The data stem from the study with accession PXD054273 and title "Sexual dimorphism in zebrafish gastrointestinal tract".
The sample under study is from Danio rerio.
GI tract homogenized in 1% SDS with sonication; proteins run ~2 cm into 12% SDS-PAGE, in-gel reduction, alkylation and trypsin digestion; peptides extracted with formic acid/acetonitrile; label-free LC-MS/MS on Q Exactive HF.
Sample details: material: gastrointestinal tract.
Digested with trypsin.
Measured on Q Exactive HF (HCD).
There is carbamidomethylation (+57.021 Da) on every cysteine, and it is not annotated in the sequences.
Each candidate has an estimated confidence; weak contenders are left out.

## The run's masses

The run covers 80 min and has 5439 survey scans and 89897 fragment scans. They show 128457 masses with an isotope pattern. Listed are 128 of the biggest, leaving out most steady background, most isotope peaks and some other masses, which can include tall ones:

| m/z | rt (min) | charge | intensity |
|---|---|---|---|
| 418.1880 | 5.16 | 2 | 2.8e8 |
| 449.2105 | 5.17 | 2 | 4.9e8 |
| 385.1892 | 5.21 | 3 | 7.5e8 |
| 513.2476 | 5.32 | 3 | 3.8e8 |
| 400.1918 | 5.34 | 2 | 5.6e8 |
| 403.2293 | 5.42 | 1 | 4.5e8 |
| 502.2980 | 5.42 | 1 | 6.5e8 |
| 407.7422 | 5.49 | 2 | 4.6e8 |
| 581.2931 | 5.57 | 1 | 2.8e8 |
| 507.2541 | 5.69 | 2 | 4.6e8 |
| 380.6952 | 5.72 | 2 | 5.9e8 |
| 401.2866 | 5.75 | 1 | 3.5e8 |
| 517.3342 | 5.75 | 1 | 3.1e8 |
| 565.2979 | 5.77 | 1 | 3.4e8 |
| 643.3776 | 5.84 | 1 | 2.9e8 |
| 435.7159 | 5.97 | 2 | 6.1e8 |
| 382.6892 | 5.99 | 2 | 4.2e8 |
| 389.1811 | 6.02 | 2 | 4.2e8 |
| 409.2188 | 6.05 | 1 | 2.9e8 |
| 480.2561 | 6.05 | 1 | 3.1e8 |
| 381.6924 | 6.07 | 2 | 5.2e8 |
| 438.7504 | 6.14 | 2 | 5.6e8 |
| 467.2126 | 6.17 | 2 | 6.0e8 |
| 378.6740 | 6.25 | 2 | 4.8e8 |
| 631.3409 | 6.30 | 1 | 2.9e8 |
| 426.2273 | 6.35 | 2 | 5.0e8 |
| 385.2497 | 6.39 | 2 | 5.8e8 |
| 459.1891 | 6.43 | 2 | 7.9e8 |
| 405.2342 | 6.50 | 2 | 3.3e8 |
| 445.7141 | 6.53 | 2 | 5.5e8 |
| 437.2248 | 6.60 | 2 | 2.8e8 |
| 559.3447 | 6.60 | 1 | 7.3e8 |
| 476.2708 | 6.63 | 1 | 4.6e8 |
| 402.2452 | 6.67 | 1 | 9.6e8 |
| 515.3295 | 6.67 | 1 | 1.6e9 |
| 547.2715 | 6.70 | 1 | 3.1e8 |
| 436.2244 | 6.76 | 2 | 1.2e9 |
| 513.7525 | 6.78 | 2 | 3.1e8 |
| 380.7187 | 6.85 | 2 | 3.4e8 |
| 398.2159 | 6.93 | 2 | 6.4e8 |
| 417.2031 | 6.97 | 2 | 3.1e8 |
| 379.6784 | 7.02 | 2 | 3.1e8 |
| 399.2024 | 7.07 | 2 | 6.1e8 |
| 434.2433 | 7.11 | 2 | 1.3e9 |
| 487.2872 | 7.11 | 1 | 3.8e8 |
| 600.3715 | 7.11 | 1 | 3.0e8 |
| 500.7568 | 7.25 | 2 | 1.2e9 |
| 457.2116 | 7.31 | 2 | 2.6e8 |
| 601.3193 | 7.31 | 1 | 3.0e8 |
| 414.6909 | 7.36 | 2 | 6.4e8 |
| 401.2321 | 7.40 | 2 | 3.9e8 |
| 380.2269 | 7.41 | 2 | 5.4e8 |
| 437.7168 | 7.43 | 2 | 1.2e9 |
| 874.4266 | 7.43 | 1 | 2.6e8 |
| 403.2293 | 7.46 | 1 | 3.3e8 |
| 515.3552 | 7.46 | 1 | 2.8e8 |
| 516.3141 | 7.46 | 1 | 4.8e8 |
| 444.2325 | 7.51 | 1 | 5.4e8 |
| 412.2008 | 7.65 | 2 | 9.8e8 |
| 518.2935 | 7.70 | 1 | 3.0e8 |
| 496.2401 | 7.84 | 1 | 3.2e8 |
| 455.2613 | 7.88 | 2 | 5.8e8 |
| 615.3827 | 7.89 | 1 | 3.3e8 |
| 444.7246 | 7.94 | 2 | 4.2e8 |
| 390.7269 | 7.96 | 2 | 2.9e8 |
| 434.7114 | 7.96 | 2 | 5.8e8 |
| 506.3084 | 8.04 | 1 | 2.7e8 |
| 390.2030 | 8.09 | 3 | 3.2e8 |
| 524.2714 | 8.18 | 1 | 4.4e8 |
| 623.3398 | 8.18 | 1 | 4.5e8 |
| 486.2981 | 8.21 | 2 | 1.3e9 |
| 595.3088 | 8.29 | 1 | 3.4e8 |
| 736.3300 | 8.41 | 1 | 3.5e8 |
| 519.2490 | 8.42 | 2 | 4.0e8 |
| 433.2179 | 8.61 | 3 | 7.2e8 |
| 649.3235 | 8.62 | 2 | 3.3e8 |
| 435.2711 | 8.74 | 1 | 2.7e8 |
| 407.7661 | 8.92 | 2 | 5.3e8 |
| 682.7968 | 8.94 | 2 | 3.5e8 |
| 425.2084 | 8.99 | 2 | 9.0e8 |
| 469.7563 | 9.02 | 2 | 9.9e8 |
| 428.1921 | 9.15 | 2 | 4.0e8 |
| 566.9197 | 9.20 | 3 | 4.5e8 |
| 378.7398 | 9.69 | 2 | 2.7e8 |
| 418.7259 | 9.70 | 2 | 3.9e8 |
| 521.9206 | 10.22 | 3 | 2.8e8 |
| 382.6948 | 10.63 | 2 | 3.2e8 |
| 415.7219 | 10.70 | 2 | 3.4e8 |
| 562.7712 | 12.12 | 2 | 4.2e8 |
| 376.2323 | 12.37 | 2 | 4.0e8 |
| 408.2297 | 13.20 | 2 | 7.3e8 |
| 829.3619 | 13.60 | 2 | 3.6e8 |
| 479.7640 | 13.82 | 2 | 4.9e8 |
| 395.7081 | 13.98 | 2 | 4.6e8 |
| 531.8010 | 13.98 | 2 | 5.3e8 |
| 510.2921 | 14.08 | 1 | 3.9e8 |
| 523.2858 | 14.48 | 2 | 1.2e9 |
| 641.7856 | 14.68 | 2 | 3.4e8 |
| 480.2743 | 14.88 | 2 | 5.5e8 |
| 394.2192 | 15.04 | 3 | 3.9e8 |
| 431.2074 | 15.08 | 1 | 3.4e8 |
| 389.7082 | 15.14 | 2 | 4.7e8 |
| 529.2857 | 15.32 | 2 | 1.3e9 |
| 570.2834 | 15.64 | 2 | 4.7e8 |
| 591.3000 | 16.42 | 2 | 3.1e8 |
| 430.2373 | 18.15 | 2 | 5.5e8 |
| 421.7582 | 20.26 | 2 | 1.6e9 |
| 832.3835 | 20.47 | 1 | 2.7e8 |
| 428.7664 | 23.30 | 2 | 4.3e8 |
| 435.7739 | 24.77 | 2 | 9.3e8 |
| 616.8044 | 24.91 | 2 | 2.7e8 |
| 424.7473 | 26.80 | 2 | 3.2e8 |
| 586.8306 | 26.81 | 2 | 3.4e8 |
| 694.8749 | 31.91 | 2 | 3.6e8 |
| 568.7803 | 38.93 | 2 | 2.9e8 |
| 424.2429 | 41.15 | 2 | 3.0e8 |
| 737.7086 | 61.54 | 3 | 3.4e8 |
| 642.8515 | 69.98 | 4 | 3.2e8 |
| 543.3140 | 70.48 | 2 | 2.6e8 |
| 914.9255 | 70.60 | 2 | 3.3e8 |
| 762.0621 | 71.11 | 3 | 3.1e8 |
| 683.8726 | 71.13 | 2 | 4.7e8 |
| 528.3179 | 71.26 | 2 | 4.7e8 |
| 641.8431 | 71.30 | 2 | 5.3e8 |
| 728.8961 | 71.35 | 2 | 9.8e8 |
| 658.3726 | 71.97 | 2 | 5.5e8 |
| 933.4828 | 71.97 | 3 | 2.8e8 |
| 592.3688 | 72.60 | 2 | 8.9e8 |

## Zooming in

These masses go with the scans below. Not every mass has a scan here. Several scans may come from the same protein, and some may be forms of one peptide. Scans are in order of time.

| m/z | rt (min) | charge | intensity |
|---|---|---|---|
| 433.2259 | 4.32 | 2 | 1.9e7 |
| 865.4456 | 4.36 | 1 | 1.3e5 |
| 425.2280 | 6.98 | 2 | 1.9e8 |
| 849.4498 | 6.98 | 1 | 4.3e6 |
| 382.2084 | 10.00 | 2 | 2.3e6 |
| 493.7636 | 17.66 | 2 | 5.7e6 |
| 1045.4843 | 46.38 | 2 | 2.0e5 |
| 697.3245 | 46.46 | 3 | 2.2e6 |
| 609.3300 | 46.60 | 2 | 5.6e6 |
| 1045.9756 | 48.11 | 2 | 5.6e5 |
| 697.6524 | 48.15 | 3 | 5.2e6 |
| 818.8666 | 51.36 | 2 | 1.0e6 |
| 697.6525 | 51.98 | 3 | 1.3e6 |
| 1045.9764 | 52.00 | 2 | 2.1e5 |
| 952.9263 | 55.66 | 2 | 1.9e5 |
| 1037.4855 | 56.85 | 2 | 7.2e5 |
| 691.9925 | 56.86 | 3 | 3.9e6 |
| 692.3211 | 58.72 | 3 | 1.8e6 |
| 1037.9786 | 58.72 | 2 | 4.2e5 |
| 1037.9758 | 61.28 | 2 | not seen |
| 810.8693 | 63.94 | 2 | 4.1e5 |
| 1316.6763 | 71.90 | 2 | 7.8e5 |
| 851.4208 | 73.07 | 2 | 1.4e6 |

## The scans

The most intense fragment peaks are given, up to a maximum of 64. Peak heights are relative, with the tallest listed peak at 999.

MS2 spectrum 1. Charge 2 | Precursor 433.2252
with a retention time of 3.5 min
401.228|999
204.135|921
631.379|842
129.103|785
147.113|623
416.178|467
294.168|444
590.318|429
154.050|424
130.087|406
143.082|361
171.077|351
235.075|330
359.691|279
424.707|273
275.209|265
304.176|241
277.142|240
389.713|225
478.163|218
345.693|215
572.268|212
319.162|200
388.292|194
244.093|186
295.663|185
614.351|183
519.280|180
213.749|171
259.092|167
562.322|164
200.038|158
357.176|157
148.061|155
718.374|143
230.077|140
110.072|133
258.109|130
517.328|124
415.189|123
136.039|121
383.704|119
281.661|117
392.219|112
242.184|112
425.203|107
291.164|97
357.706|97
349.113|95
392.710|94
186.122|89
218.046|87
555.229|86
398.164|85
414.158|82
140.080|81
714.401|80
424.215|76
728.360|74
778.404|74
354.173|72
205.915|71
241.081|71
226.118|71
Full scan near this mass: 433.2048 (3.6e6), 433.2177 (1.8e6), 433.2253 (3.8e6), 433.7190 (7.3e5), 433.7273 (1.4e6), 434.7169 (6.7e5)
Ion assignments: 147.113 (y1 +K), 275.209 (y2 +K), 388.292 (y3 +L), 517.328 (y4 +E), 631.379 (y5 +N), 778.404 (y6 +M[+15.9949]), 389.713 (y6++), 235.075 (b2 +SM[+15.9949]), 349.113 (b3 +N), 478.163 (b4 +E), 129.103 (y1-H2O), 130.087 (y1-NH3), 614.351 (y5-NH3), 171.077 (b2-CH4SO), 401.228 (parent-CH4SO++), 424.215 (parent-H2O++), 424.707 (parent-NH3++), 357.176 (NEL internal)
Leading candidate: SM[+15.9949]NELKK
Probability: 99%
Source protein: chitinase (chia.1, Q7ZVF1)

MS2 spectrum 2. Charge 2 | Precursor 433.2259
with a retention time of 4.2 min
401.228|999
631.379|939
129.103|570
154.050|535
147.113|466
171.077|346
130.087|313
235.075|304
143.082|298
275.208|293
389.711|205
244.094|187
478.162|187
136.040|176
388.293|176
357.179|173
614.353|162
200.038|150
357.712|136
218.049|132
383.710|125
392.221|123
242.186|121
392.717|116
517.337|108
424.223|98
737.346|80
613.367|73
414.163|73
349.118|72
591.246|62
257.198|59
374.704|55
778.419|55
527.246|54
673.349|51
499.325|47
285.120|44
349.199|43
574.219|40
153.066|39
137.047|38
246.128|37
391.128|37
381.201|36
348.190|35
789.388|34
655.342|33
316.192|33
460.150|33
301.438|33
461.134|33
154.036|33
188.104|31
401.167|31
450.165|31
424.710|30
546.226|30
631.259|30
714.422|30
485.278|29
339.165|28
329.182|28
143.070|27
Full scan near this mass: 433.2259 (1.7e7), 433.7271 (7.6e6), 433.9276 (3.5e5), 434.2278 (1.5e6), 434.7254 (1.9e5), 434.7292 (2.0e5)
Same precursor as scan 1. The peaks in common include scan 1's b4, y1, y2, y3, y4, y5, y6 and y6++.
Ion assignments: 147.113 (y1 +K), 275.208 (y2 +K), 388.293 (y3 +L), 517.337 (y4 +E), 631.379 (y5 +N), 316.192 (y5++), 778.419 (y6 +M[+15.9949]), 389.711 (y6++), 235.075 (b2 +SM[+15.9949]), 349.118 (b3 +N), 478.162 (b4 +E), 591.246 (b5 +L), 129.103 (y1-H2O), 130.087 (y1-NH3), 257.198 (y2-H2O), 499.325 (y4-H2O), 613.367 (y5-H2O), 614.353 (y5-NH3), 357.712 (y6-CH4SO++), 381.201 (y6-NH3++), 171.077 (b2-CH4SO), 285.120 (b3-CH4SO), 414.163 (b4-CH4SO), 460.150 (b4-H2O), 461.134 (b4-NH3), 527.246 (b5-CH4SO), 574.219 (b5-NH3), 655.342 (b6-CH4SO), 450.165 (a4), 401.228 (parent-CH4SO++), 424.223 (parent-H2O++), 424.710 (parent-NH3++), 242.186 (LK internal), 244.094 (NE internal), 339.165 (NEL-H2O internal), 357.179 (NEL internal), 391.128 (M[+15.9949]NE internal)
Leading candidate: SM[+15.9949]NELKK
Probability: 99%
Source protein: chitinase (chia.1, Q7ZVF1)

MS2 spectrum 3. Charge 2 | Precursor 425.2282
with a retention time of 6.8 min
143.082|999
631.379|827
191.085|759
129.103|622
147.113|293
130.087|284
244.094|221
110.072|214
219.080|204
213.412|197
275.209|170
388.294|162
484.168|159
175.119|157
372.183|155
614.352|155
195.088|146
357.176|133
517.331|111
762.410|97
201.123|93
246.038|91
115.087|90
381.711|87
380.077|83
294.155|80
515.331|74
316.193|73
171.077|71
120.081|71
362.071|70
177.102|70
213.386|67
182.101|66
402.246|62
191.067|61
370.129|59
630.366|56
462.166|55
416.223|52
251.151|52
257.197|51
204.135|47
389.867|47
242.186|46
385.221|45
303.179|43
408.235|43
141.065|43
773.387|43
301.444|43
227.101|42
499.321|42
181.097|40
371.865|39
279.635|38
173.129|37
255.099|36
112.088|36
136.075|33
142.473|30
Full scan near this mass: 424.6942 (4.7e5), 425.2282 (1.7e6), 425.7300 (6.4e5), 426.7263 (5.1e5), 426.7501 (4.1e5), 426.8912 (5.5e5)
Relative to scan 1, the neutral mass is about 15.99 Da lighter. Recurring here: scan 1's y1, y2, y3, y4 and y5. Moved by the same mass, divided by the ion's charge: that scan's b2 to 219.080, b4 to 462.166, y6 to 762.410, y6++ to 381.711.
Ion assignments: 147.113 (y1 +K), 275.209 (y2 +K), 388.294 (y3 +L), 517.331 (y4 +E), 631.379 (y5 +N), 316.193 (y5++), 762.410 (y6 +M), 381.711 (y6++), 219.080 (b2 +SM), 462.166 (b4 +NE), 129.103 (y1-H2O), 130.087 (y1-NH3), 257.197 (y2-H2O), 499.321 (y4-H2O), 614.352 (y5-NH3), 191.085 (a2), 416.223 (parent-H2O++), 242.186 (LK internal), 244.094 (NE internal), 357.176 (NEL internal)
Leading candidate: SMNELKK
Probability: 99%
Source protein: chitinase (chia.1, Q7ZVF1)

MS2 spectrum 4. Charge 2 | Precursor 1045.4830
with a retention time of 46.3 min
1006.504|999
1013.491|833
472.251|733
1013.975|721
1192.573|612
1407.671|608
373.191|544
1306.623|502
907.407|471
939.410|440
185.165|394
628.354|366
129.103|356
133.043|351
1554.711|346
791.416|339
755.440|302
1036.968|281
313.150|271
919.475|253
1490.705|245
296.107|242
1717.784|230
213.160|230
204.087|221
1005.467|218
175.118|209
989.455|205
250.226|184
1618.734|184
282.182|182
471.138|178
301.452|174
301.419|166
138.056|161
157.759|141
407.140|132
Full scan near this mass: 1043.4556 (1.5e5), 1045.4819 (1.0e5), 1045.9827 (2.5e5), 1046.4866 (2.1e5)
Ion assignments: 472.251 (y5), 628.354 (y6 +R), 791.416 (y7 +Y), 919.475 (y8 +Q), 1006.504 (y9 +S), 1192.573 (y10 +W), 1306.623 (y11 +N), 1407.671 (y12 +T), 1554.711 (y13 +M[+15.9949]), 1717.784 (y14 +Y), 939.410 (y15++ +C), 213.160 (b2 +LV), 373.191 (b3 +C), 1618.734 (b12), 129.103 (y1-H2O), 1490.705 (y13-CH4SO), 907.407 (y15-CH4SO++), 185.165 (a2), 1013.491 (parent-CH4SO++), 1036.968 (parent-NH3++), 471.138 (CYM[+15.9949] internal), 133.043 (immonium C(cam))
Leading candidate: LVCYM[+15.9949]TNWSQYRPGNGK
Probability: 99%
Source protein: chitinase (chia.1, Q7ZVF1)

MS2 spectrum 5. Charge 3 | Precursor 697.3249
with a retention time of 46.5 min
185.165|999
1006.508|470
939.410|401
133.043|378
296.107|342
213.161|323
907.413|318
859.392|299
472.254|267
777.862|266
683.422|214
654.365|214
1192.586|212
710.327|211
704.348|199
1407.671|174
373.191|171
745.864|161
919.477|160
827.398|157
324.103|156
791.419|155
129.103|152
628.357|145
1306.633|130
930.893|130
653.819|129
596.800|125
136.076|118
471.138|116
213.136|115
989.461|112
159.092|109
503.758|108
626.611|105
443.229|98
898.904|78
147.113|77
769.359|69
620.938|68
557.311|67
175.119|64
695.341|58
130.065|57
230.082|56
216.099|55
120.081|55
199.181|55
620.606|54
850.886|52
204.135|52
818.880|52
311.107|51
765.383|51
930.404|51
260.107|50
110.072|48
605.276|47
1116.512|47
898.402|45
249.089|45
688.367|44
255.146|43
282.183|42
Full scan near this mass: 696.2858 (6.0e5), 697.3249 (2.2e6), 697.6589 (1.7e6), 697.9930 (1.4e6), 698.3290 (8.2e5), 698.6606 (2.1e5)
Same neutral mass as scan 4, at another charge and at about the same time. Recurring here: that scan's y6, y7, y8, y9, y10, y11, y12 and y15++.
Ion assignments: 147.113 (y1 +K), 204.135 (y2 +G), 472.254 (y5 +PGN), 628.357 (y6 +R), 791.419 (y7 +Y), 919.477 (y8 +Q), 1006.508 (y9 +S), 503.758 (y9++), 1192.586 (y10 +W), 596.800 (y10++), 1306.633 (y11 +N), 653.819 (y11++), 1407.671 (y12 +T), 704.348 (y12++), 777.862 (y13++ +M[+15.9949]), 859.392 (y14++ +Y), 939.410 (y15++ +C), 626.611 (y15+++), 213.161 (b2 +LV), 373.191 (b3 +C), 129.103 (y1-H2O), 695.341 (y12-H2O++), 745.864 (y13-CH4SO++), 827.398 (y14-CH4SO++), 850.886 (y14-NH3++), 907.413 (y15-CH4SO++), 930.404 (y15-H2O++), 930.893 (y15-NH3++), 185.165 (a2), 216.099 (TN internal), 249.089 (M[+15.9949]T internal), 260.107 (VC internal), 296.107 (CY-CO internal), 311.107 (YM[+15.9949] internal), 324.103 (CY internal), 471.138 (CYM[+15.9949] internal), 133.043 (immonium C(cam)), 136.076 (immonium Y), 159.092 (immonium W)
Leading candidate: LVCYM[+15.9949]TNWSQYRPGNGK
Probability: 99%
Source protein: chitinase (chia.1, Q7ZVF1)

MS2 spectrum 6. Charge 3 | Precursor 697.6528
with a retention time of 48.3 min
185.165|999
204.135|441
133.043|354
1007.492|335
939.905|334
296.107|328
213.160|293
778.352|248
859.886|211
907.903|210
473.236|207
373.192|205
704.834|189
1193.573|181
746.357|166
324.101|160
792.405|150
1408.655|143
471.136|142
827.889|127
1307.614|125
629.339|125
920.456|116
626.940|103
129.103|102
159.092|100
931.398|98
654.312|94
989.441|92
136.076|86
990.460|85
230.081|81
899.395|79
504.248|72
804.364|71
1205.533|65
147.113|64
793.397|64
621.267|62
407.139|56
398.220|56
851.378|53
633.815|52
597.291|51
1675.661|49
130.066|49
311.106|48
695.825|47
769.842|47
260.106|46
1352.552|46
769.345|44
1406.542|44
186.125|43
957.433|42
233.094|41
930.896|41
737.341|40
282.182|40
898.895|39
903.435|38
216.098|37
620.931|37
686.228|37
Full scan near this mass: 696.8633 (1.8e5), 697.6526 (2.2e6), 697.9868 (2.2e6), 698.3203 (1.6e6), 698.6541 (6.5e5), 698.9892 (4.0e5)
Against scan 5, this peptide measures about 0.98 Da heavier. Shared peaks include that scan's b2, b3, y1 and y2. Moved by the same mass: scan 5's y5 to 473.236, y6 to 629.339, y7 to 792.405, y8 to 920.456, y9 to 1007.492.
Ion assignments: 147.113 (y1 +K), 204.135 (y2 +G), 473.236 (y5 +PGN[+0.9840]), 629.339 (y6 +R), 792.405 (y7 +Y), 920.456 (y8 +Q), 1007.492 (y9 +S), 504.248 (y9++), 1193.573 (y10 +W), 597.291 (y10++), 1307.614 (y11 +N), 654.312 (y11++), 1408.655 (y12 +T), 704.834 (y12++), 778.352 (y13++ +M[+15.9949]), 859.886 (y14++ +Y), 939.905 (y15++ +C), 626.940 (y15+++), 989.441 (y16++ +V), 213.160 (b2 +LV), 373.192 (b3 +C), 129.103 (y1-H2O), 186.125 (y2-H2O), 903.435 (y8-NH3), 990.460 (y9-NH3), 695.825 (y12-H2O++), 746.357 (y13-CH4SO++), 769.345 (y13-H2O++), 769.842 (y13-NH3++), 827.889 (y14-CH4SO++), 851.378 (y14-NH3++), 907.903 (y15-CH4SO++), 930.896 (y15-H2O++), 931.398 (y15-NH3++), 957.433 (y16-CH4SO++), 185.165 (a2), 216.098 (TN internal), 260.106 (VC internal), 296.107 (CY-CO internal), 311.106 (YM[+15.9949] internal), 324.101 (CY internal), 471.136 (CYM[+15.9949] internal), 133.043 (immonium C(cam)), 136.076 (immonium Y), 159.092 (immonium W)
Leading candidate: LVCYM[+15.9949]TNWSQYRPGN[+0.9840]GK
Probability: 99%
Source protein: chitinase (chia.1, Q7ZVF1)

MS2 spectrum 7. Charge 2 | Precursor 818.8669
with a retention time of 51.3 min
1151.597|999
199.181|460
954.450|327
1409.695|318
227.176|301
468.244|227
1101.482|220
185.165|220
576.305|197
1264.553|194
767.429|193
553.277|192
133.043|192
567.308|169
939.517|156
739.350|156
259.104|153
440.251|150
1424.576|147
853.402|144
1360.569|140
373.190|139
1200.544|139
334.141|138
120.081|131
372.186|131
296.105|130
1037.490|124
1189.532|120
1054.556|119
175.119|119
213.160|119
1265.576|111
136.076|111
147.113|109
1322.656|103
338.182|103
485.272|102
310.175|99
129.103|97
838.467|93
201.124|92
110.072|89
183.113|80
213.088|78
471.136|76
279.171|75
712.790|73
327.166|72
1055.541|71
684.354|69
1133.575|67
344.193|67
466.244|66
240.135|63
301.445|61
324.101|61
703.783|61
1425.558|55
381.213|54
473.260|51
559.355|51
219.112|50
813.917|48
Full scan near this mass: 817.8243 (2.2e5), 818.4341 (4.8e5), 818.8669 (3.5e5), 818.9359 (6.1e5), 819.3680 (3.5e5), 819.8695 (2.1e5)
Against scan 4, the neutral mass is about 453.23 Da lighter. Recurring here: scan 4's b2 and b3. Shifted by that mass: scan 4's y6 to 175.119 (y1 here), y7 to 338.182 (y2 here), y8 to 466.244 (y3 here), y9 to 553.277 (y4 here), y10 to 739.350 (y5 here).
Ion assignments: 175.119 (y1 +R), 338.182 (y2 +Y), 466.244 (y3 +Q), 553.277 (y4 +S), 739.350 (y5 +W), 853.402 (y6 +N), 954.450 (y7 +T), 1101.482 (y8 +M[+15.9949]), 1264.553 (y9 +Y), 1424.576 (y10 +C), 712.790 (y10++), 213.160 (b2 +LV), 373.190 (b3 +C), 1200.544 (y9-CH4SO), 1360.569 (y10-CH4SO), 703.783 (y10-H2O++), 185.165 (a2), 471.136 (CYM[+15.9949] internal), 133.043 (immonium C(cam)), 136.076 (immonium Y)
Leading candidate: LVCYM[+15.9949]TNWSQYR
Probability: 99%
Source protein: chitinase (chia.1, Q7ZVF1)

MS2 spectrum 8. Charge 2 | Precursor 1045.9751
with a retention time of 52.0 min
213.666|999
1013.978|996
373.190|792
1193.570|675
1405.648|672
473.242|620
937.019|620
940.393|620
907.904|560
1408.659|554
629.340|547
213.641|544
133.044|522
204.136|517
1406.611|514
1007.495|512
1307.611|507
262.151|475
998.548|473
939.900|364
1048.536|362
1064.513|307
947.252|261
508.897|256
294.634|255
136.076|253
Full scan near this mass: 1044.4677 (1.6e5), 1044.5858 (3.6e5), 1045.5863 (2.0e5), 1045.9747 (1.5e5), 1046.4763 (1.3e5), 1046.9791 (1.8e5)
The same neutral mass as scan 6, in a different charge state, but 4 min later. Recurring here: that scan's y2, y5, y6, y9, y10, y11, y12 and y15++.
Ion assignments: 204.136 (y2 +GK), 473.242 (y5 +PGN[+0.9840]), 629.340 (y6 +R), 1007.495 (y9 +SQY), 1193.570 (y10 +W), 1307.611 (y11 +N), 1408.659 (y12 +T), 939.900 (y15++ +CYM[+15.9949]), 373.190 (b3 +LVC), 907.904 (y15-CH4SO++), 1013.978 (parent-CH4SO++), 133.044 (immonium C(cam)), 136.076 (immonium Y)
Leading candidate: LVCYM[+15.9949]TNWSQYRPGN[+0.9840]GK
Probability: 95%
Source protein: chitinase (chia.1, Q7ZVF1)

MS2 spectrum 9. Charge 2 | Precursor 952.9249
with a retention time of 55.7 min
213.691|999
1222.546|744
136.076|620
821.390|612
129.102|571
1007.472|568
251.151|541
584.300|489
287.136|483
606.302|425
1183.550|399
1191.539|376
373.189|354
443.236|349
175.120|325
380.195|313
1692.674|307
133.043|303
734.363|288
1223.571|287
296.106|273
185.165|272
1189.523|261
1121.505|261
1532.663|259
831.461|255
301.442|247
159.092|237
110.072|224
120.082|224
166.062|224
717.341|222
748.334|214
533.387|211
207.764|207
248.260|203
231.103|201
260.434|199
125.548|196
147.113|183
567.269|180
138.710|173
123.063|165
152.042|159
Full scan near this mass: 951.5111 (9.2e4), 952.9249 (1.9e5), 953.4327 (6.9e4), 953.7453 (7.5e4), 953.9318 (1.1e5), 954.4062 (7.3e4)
Against scan 4, this peptide measures about 185.12 Da lighter. The peaks in common include scan 4's b3. Shifted by that mass: scan 4's y5 to 287.136 (y3 here), y6 to 443.236 (y4 here), y7 to 606.302 (y5 here), y8 to 734.363 (y6 here), y9 to 821.390 (y7 here).
Ion assignments: 287.136 (y3 +PGN), 443.236 (y4 +R), 606.302 (y5 +Y), 734.363 (y6 +Q), 821.390 (y7 +S), 1007.472 (y8 +W), 1121.505 (y9 +N), 1222.546 (y10 +T), 1532.663 (y12 +YM[+15.9949]), 1692.674 (y13 +C), 373.189 (b3 +LVC), 717.341 (y6-NH3), 185.165 (a2), 133.043 (immonium C(cam)), 136.076 (immonium Y), 159.092 (immonium W)
Leading candidate: LVCYM[+15.9949]TNWSQYRPGN
Probability: 99%
Source protein: chitinase (chia.1, Q7ZVF1)

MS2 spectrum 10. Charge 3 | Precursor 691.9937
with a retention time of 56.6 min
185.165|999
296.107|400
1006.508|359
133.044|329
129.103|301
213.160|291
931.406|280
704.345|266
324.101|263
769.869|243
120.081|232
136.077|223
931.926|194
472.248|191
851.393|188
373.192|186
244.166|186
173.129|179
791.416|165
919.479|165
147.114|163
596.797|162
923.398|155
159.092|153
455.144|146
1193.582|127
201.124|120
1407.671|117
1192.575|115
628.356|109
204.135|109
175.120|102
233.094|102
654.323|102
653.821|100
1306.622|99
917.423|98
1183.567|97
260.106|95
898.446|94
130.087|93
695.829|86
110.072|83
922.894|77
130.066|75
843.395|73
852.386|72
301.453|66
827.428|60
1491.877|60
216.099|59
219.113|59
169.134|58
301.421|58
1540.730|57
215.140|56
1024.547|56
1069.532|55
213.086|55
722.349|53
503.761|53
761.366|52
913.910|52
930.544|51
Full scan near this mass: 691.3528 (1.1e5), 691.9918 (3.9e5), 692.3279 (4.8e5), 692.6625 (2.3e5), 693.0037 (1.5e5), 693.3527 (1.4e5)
Compared with scan 4, the neutral mass is about 15.99 Da lighter. Shared peaks include scan 4's y5, y6, y7, y8, y9, y10, y11 and y12. Shifted by that mass, divided by the ion's charge: scan 4's y15++ to 931.406.
Ion assignments: 147.114 (y1 +K), 204.135 (y2 +G), 472.248 (y5 +PGN), 628.356 (y6 +R), 791.416 (y7 +Y), 919.479 (y8 +Q), 1006.508 (y9 +S), 503.761 (y9++), 1192.575 (y10 +W), 596.797 (y10++), 1306.622 (y11 +N), 653.821 (y11++), 1407.671 (y12 +T), 704.345 (y12++), 769.869 (y13++ +M), 851.393 (y14++ +Y), 931.406 (y15++ +C), 213.160 (b2 +LV), 373.192 (b3 +C), 129.103 (y1-H2O), 130.087 (y1-NH3), 695.829 (y12-NH3++), 922.894 (y15-NH3++), 185.165 (a2), 216.099 (TN internal), 233.094 (MT internal), 260.106 (VC internal), 296.107 (CY-CO internal), 324.101 (CY internal), 455.144 (CYM internal), 133.044 (immonium C(cam)), 136.077 (immonium Y), 159.092 (immonium W), 654.323 (y11++ isotope), 923.398 (y15-NH3++ isotope), 1193.582 (y10 isotope)
Leading candidate: LVCYMTNWSQYRPGNGK
Probability: 99%
Source protein: chitinase (chia.1, Q7ZVF1)

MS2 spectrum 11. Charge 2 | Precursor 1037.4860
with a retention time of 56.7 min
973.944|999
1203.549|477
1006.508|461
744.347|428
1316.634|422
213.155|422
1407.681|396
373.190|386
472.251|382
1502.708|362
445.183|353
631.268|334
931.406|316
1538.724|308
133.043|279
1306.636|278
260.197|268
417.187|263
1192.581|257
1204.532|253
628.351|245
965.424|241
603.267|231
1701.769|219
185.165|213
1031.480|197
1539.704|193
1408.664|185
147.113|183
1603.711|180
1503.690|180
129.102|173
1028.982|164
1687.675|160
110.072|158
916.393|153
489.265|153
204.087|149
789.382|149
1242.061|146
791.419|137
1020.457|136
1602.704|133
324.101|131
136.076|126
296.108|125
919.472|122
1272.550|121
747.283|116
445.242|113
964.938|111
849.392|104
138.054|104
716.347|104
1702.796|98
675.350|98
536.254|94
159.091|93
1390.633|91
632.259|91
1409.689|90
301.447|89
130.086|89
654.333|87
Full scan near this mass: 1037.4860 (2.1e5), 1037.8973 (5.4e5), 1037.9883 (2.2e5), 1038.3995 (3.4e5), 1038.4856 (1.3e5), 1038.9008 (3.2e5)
The same neutral mass as scan 10, at another charge and at about the same time. Recurring here: that scan's y6, y7, y8, y9, y10, y11, y12 and y15++.
Ion assignments: 147.113 (y1 +K), 472.251 (y5), 628.351 (y6 +R), 791.419 (y7 +Y), 919.472 (y8 +Q), 1006.508 (y9 +S), 1192.581 (y10 +W), 1306.636 (y11 +N), 1407.681 (y12 +T), 1538.724 (y13 +M), 1701.769 (y14 +Y), 931.406 (y15++ +C), 373.190 (b3 +LVC), 536.254 (b4 +Y), 1602.704 (b12), 129.102 (y1-H2O), 130.086 (y1-NH3), 1390.633 (y12-NH3), 185.165 (a2), 1028.982 (parent-NH3++), 133.043 (immonium C(cam)), 136.076 (immonium Y), 159.091 (immonium W), 1603.711 (b12 isotope)
Leading candidate: LVCYMTNWSQYRPGNGK
Probability: 99%
Source protein: chitinase (chia.1, Q7ZVF1)

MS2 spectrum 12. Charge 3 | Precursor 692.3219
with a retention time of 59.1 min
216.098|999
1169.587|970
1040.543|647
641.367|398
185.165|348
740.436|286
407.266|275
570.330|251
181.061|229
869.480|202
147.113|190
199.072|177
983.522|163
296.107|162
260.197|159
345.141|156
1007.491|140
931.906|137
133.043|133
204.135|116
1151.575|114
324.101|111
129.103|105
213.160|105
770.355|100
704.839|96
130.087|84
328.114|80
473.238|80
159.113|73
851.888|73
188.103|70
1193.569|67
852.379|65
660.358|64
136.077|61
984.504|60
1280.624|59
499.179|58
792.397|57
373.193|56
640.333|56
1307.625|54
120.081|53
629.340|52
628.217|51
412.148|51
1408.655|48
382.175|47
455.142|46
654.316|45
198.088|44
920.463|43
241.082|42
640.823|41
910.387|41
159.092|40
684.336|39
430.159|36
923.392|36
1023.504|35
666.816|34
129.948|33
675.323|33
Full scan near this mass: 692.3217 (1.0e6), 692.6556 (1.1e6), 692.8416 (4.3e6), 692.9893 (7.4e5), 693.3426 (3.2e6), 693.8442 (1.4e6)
Compared with scan 10, this peptide measures about 0.98 Da heavier. Recurring here: scan 10's b2, b3, y1 and y2. Moved by the same mass: scan 10's y5 to 473.238, y6 to 629.340, y7 to 792.397, y8 to 920.463, y9 to 1007.491.
Ion assignments: 147.113 (y1 +K), 204.135 (y2 +G), 473.238 (y5 +PGN[+0.9840]), 629.340 (y6 +R), 792.397 (y7 +Y), 920.463 (y8 +Q), 1007.491 (y9 +S), 1193.569 (y10 +W), 1307.625 (y11 +N), 654.316 (y11++), 1408.655 (y12 +T), 704.839 (y12++), 770.355 (y13++ +M), 851.888 (y14++ +Y), 931.906 (y15++ +C), 213.160 (b2 +LV), 373.193 (b3 +C), 129.103 (y1-H2O), 130.087 (y1-NH3), 923.392 (y15-NH3++), 185.165 (a2), 455.142 (CYM internal), 133.043 (immonium C(cam)), 136.077 (immonium Y), 159.092 (immonium W)
Leading candidate: LVCYMTNWSQYRPGN[+0.9840]GK
Probability: 90%
Source protein: chitinase (chia.1, Q7ZVF1)

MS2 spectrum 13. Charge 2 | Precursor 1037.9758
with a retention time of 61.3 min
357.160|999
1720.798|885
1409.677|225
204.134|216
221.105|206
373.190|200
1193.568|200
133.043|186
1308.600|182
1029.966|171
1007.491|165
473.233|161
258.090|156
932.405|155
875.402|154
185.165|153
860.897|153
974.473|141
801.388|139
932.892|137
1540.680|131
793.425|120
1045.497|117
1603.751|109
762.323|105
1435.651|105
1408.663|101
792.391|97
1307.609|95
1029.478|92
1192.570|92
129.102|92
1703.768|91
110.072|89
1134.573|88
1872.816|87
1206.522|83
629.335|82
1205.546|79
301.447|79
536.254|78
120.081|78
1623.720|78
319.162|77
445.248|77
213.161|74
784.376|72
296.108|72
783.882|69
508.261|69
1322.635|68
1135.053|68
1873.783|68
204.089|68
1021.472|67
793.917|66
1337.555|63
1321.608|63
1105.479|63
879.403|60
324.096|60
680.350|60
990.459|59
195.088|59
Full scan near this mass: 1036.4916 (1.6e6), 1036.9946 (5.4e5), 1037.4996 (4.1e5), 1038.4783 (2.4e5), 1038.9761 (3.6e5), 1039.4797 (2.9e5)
Same neutral mass as scan 12, in a different charge state, but 2 min later. Recurring here: that scan's y2, y5, y6, y7, y9, y10, y11 and y12.
Ion assignments: 204.134 (y2 +GK), 319.162 (y3 +N[+0.9840]), 473.233 (y5 +PG), 629.335 (y6 +R), 792.391 (y7 +Y), 1007.491 (y9 +SQ), 1193.568 (y10 +W), 1307.609 (y11 +N), 1408.663 (y12 +T), 213.161 (b2 +LV), 373.190 (b3 +C), 536.254 (b4 +Y), 129.102 (y1-H2O), 990.459 (y9-NH3), 185.165 (a2), 508.261 (a4), 1029.478 (parent-NH3++), 133.043 (immonium C(cam))
Leading candidate: LVCYMTNWSQYRPGN[+0.9840]GK
Probability: 95%
Source protein: chitinase (chia.1, Q7ZVF1)

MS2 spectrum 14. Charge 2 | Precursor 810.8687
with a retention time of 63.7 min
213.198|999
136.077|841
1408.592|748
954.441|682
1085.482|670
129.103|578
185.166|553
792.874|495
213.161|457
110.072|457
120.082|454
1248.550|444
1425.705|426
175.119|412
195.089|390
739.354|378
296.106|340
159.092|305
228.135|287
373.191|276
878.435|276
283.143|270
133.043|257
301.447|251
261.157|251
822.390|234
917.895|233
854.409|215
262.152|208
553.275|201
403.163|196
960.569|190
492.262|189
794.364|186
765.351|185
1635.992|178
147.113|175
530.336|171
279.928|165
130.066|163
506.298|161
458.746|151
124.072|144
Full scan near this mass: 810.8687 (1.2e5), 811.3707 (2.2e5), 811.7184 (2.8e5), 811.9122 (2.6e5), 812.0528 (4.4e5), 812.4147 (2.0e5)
Relative to scan 7, the neutral mass is about 16.00 Da lighter. Recurring here: scan 7's b2, b3, y1, y4, y5 and y7. Moved by the same mass: scan 7's y8 to 1085.482, y9 to 1248.550, y10 to 1408.592.
Ion assignments: 175.119 (y1 +R), 553.275 (y4 +SQY), 739.354 (y5 +W), 954.441 (y7 +TN), 1085.482 (y8 +M), 1248.550 (y9 +Y), 1408.592 (y10 +C), 213.161 (b2 +LV), 373.191 (b3 +C), 185.166 (a2), 133.043 (immonium C(cam)), 136.077 (immonium Y), 159.092 (immonium W)
Leading candidate: LVCYMTNWSQYR
Probability: 99%
Source protein: chitinase (chia.1, Q7ZVF1)

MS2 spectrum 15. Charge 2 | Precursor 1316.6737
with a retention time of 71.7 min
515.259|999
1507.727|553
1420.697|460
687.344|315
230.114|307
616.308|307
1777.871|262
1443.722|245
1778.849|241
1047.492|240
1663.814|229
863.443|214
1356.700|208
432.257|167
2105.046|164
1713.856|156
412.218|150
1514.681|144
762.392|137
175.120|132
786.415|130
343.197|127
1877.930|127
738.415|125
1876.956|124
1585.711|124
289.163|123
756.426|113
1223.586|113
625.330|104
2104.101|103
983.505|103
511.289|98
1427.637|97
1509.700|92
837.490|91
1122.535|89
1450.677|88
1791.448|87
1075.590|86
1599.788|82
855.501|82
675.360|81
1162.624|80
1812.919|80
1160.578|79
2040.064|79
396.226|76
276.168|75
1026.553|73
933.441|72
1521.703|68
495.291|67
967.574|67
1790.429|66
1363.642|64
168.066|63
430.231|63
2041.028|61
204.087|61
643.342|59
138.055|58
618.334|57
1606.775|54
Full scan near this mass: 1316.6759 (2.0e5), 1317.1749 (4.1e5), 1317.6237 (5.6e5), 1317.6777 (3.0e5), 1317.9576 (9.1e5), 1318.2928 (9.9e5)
Ion assignments: 175.120 (y1 +R), 289.163 (y2 +N), 515.259 (y4 +PE), 616.308 (y5 +T), 687.344 (y6 +A), 786.415 (y7 +V), 933.441 (y8 +M[+15.9949]), 1047.492 (y9 +N), 1160.578 (y10 +I), 1420.697 (y12 +PY), 1507.727 (y13 +S), 1606.775 (y14 +V), 1663.814 (y15 +G), 1777.871 (y16 +N), 230.114 (b2 +TQ), 343.197 (b3 +L), 430.231 (b4 +S), 643.342 (b7 +VGG), 756.426 (b8 +L), 855.501 (b9 +V), 1026.553 (b11 +NG), 1356.700 (y12-CH4SO), 1443.722 (y13-CH4SO), 1713.856 (y16-CH4SO), 1812.919 (y17-CH4SO), 2040.064 (y20-CH4SO), 412.218 (b4-H2O), 511.289 (b5-H2O), 625.330 (b7-H2O), 738.415 (b8-H2O), 837.490 (b9-H2O)
Leading candidate: TQLSVGGLVNGVSPYINM[+15.9949]VATPENR
Probability: 99%
Source protein: chitinase (chia.1, Q7ZVF1)
Likely interfering peptide: LTAPASLNAHVSPVCLAEASDNFASGM[+15.9949]TCVTSGWGVTR (3+), giving 276.168 (y2), 432.257 (y4), 618.334 (y5), 675.360 (y6), 762.392 (y7), 863.443 (y8), 1075.590 (b11), 1122.535 (y10), 1162.624 (b12), 1223.586 (y11), 1427.637 (y13), 1514.681 (y14), 1585.711 (y15), 2105.046 (b21)

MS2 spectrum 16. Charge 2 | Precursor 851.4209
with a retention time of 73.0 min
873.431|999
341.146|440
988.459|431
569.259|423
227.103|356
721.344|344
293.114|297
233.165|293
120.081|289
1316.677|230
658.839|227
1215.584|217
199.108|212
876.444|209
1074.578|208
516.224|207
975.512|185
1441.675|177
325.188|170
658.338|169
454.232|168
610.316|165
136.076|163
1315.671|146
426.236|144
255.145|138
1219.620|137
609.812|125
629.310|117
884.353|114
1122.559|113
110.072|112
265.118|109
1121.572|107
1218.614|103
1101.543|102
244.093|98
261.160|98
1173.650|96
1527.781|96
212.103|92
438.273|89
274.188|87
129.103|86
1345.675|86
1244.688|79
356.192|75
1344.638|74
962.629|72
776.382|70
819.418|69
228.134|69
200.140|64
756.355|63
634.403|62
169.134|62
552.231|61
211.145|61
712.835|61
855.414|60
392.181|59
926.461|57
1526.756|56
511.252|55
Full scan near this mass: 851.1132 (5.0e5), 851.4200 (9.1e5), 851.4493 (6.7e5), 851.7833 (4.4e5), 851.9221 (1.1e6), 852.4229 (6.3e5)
Ion assignments: 255.145 (y2 +HV), 356.192 (y3 +T), 516.224 (y4 +C), 629.310 (y5 +L), 776.382 (y6 +F), 873.431 (y7 +P), 988.459 (y8 +D), 1101.543 (y9 +I), 1215.584 (y10 +N), 1344.638 (y11 +E), 1441.675 (y12 +P), 721.344 (y12++), 261.160 (b2 +FL), 926.461 (b8), 855.414 (y7-H2O), 712.835 (y12-NH3++), 233.165 (a2), 341.146 (PEN internal), 454.232 (LPEN internal), 569.259 (PENID internal), 756.355 (PFLCTH internal), 110.072 (immonium H), 120.081 (immonium F)
Leading candidate: FLPENIDPFLCTHV
Probability: 99%
Source protein: chitinase (chia.1, Q7ZVF1)

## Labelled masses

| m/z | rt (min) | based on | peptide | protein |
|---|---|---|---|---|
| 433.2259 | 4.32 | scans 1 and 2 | SM[+15.9949]NELKK | chia.1 |
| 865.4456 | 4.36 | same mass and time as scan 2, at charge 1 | SM[+15.9949]NELKK | chia.1 |
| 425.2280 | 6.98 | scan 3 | SMNELKK | chia.1 |
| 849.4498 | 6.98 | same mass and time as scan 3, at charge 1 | SMNELKK | chia.1 |
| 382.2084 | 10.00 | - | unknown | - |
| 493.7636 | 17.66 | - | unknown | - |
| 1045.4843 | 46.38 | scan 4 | LVCYM[+15.9949]TNWSQYRPGNGK | chia.1 |
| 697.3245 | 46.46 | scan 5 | LVCYM[+15.9949]TNWSQYRPGNGK | chia.1 |
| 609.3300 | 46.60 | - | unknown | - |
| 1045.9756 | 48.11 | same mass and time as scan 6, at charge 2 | LVCYM[+15.9949]TNWSQYRPGN[+0.9840]GK | chia.1 |
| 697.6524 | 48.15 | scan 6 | LVCYM[+15.9949]TNWSQYRPGN[+0.9840]GK | chia.1 |
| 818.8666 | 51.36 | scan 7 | LVCYM[+15.9949]TNWSQYR | chia.1 |
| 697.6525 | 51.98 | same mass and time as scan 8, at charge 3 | LVCYM[+15.9949]TNWSQYRPGN[+0.9840]GK | chia.1 |
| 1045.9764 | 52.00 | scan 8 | LVCYM[+15.9949]TNWSQYRPGN[+0.9840]GK | chia.1 |
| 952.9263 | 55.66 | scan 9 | LVCYM[+15.9949]TNWSQYRPGN | chia.1 |
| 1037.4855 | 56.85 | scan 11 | LVCYMTNWSQYRPGNGK | chia.1 |
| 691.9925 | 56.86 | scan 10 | LVCYMTNWSQYRPGNGK | chia.1 |
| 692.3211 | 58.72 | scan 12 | LVCYMTNWSQYRPGN[+0.9840]GK | chia.1 |
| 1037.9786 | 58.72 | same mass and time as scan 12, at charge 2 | LVCYMTNWSQYRPGN[+0.9840]GK | chia.1 |
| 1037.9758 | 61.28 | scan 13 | LVCYMTNWSQYRPGN[+0.9840]GK | chia.1 |
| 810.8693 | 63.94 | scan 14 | LVCYMTNWSQYR | chia.1 |
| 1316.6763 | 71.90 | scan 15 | TQLSVGGLVNGVSPYINM[+15.9949]VATPENR | chia.1 |
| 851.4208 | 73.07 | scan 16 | FLPENIDPFLCTHV | chia.1 |

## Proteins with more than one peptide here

- Scans 1, 2, 3, 4, 5, 6, 7, 8, 9, 10, 11, 12, 13, 14, 15 and 16: 6 peptides of chitinase (chia.1, Q7ZVF1). These scans cover residues 24-54, 80-86 and 93-117 of its 455 residues.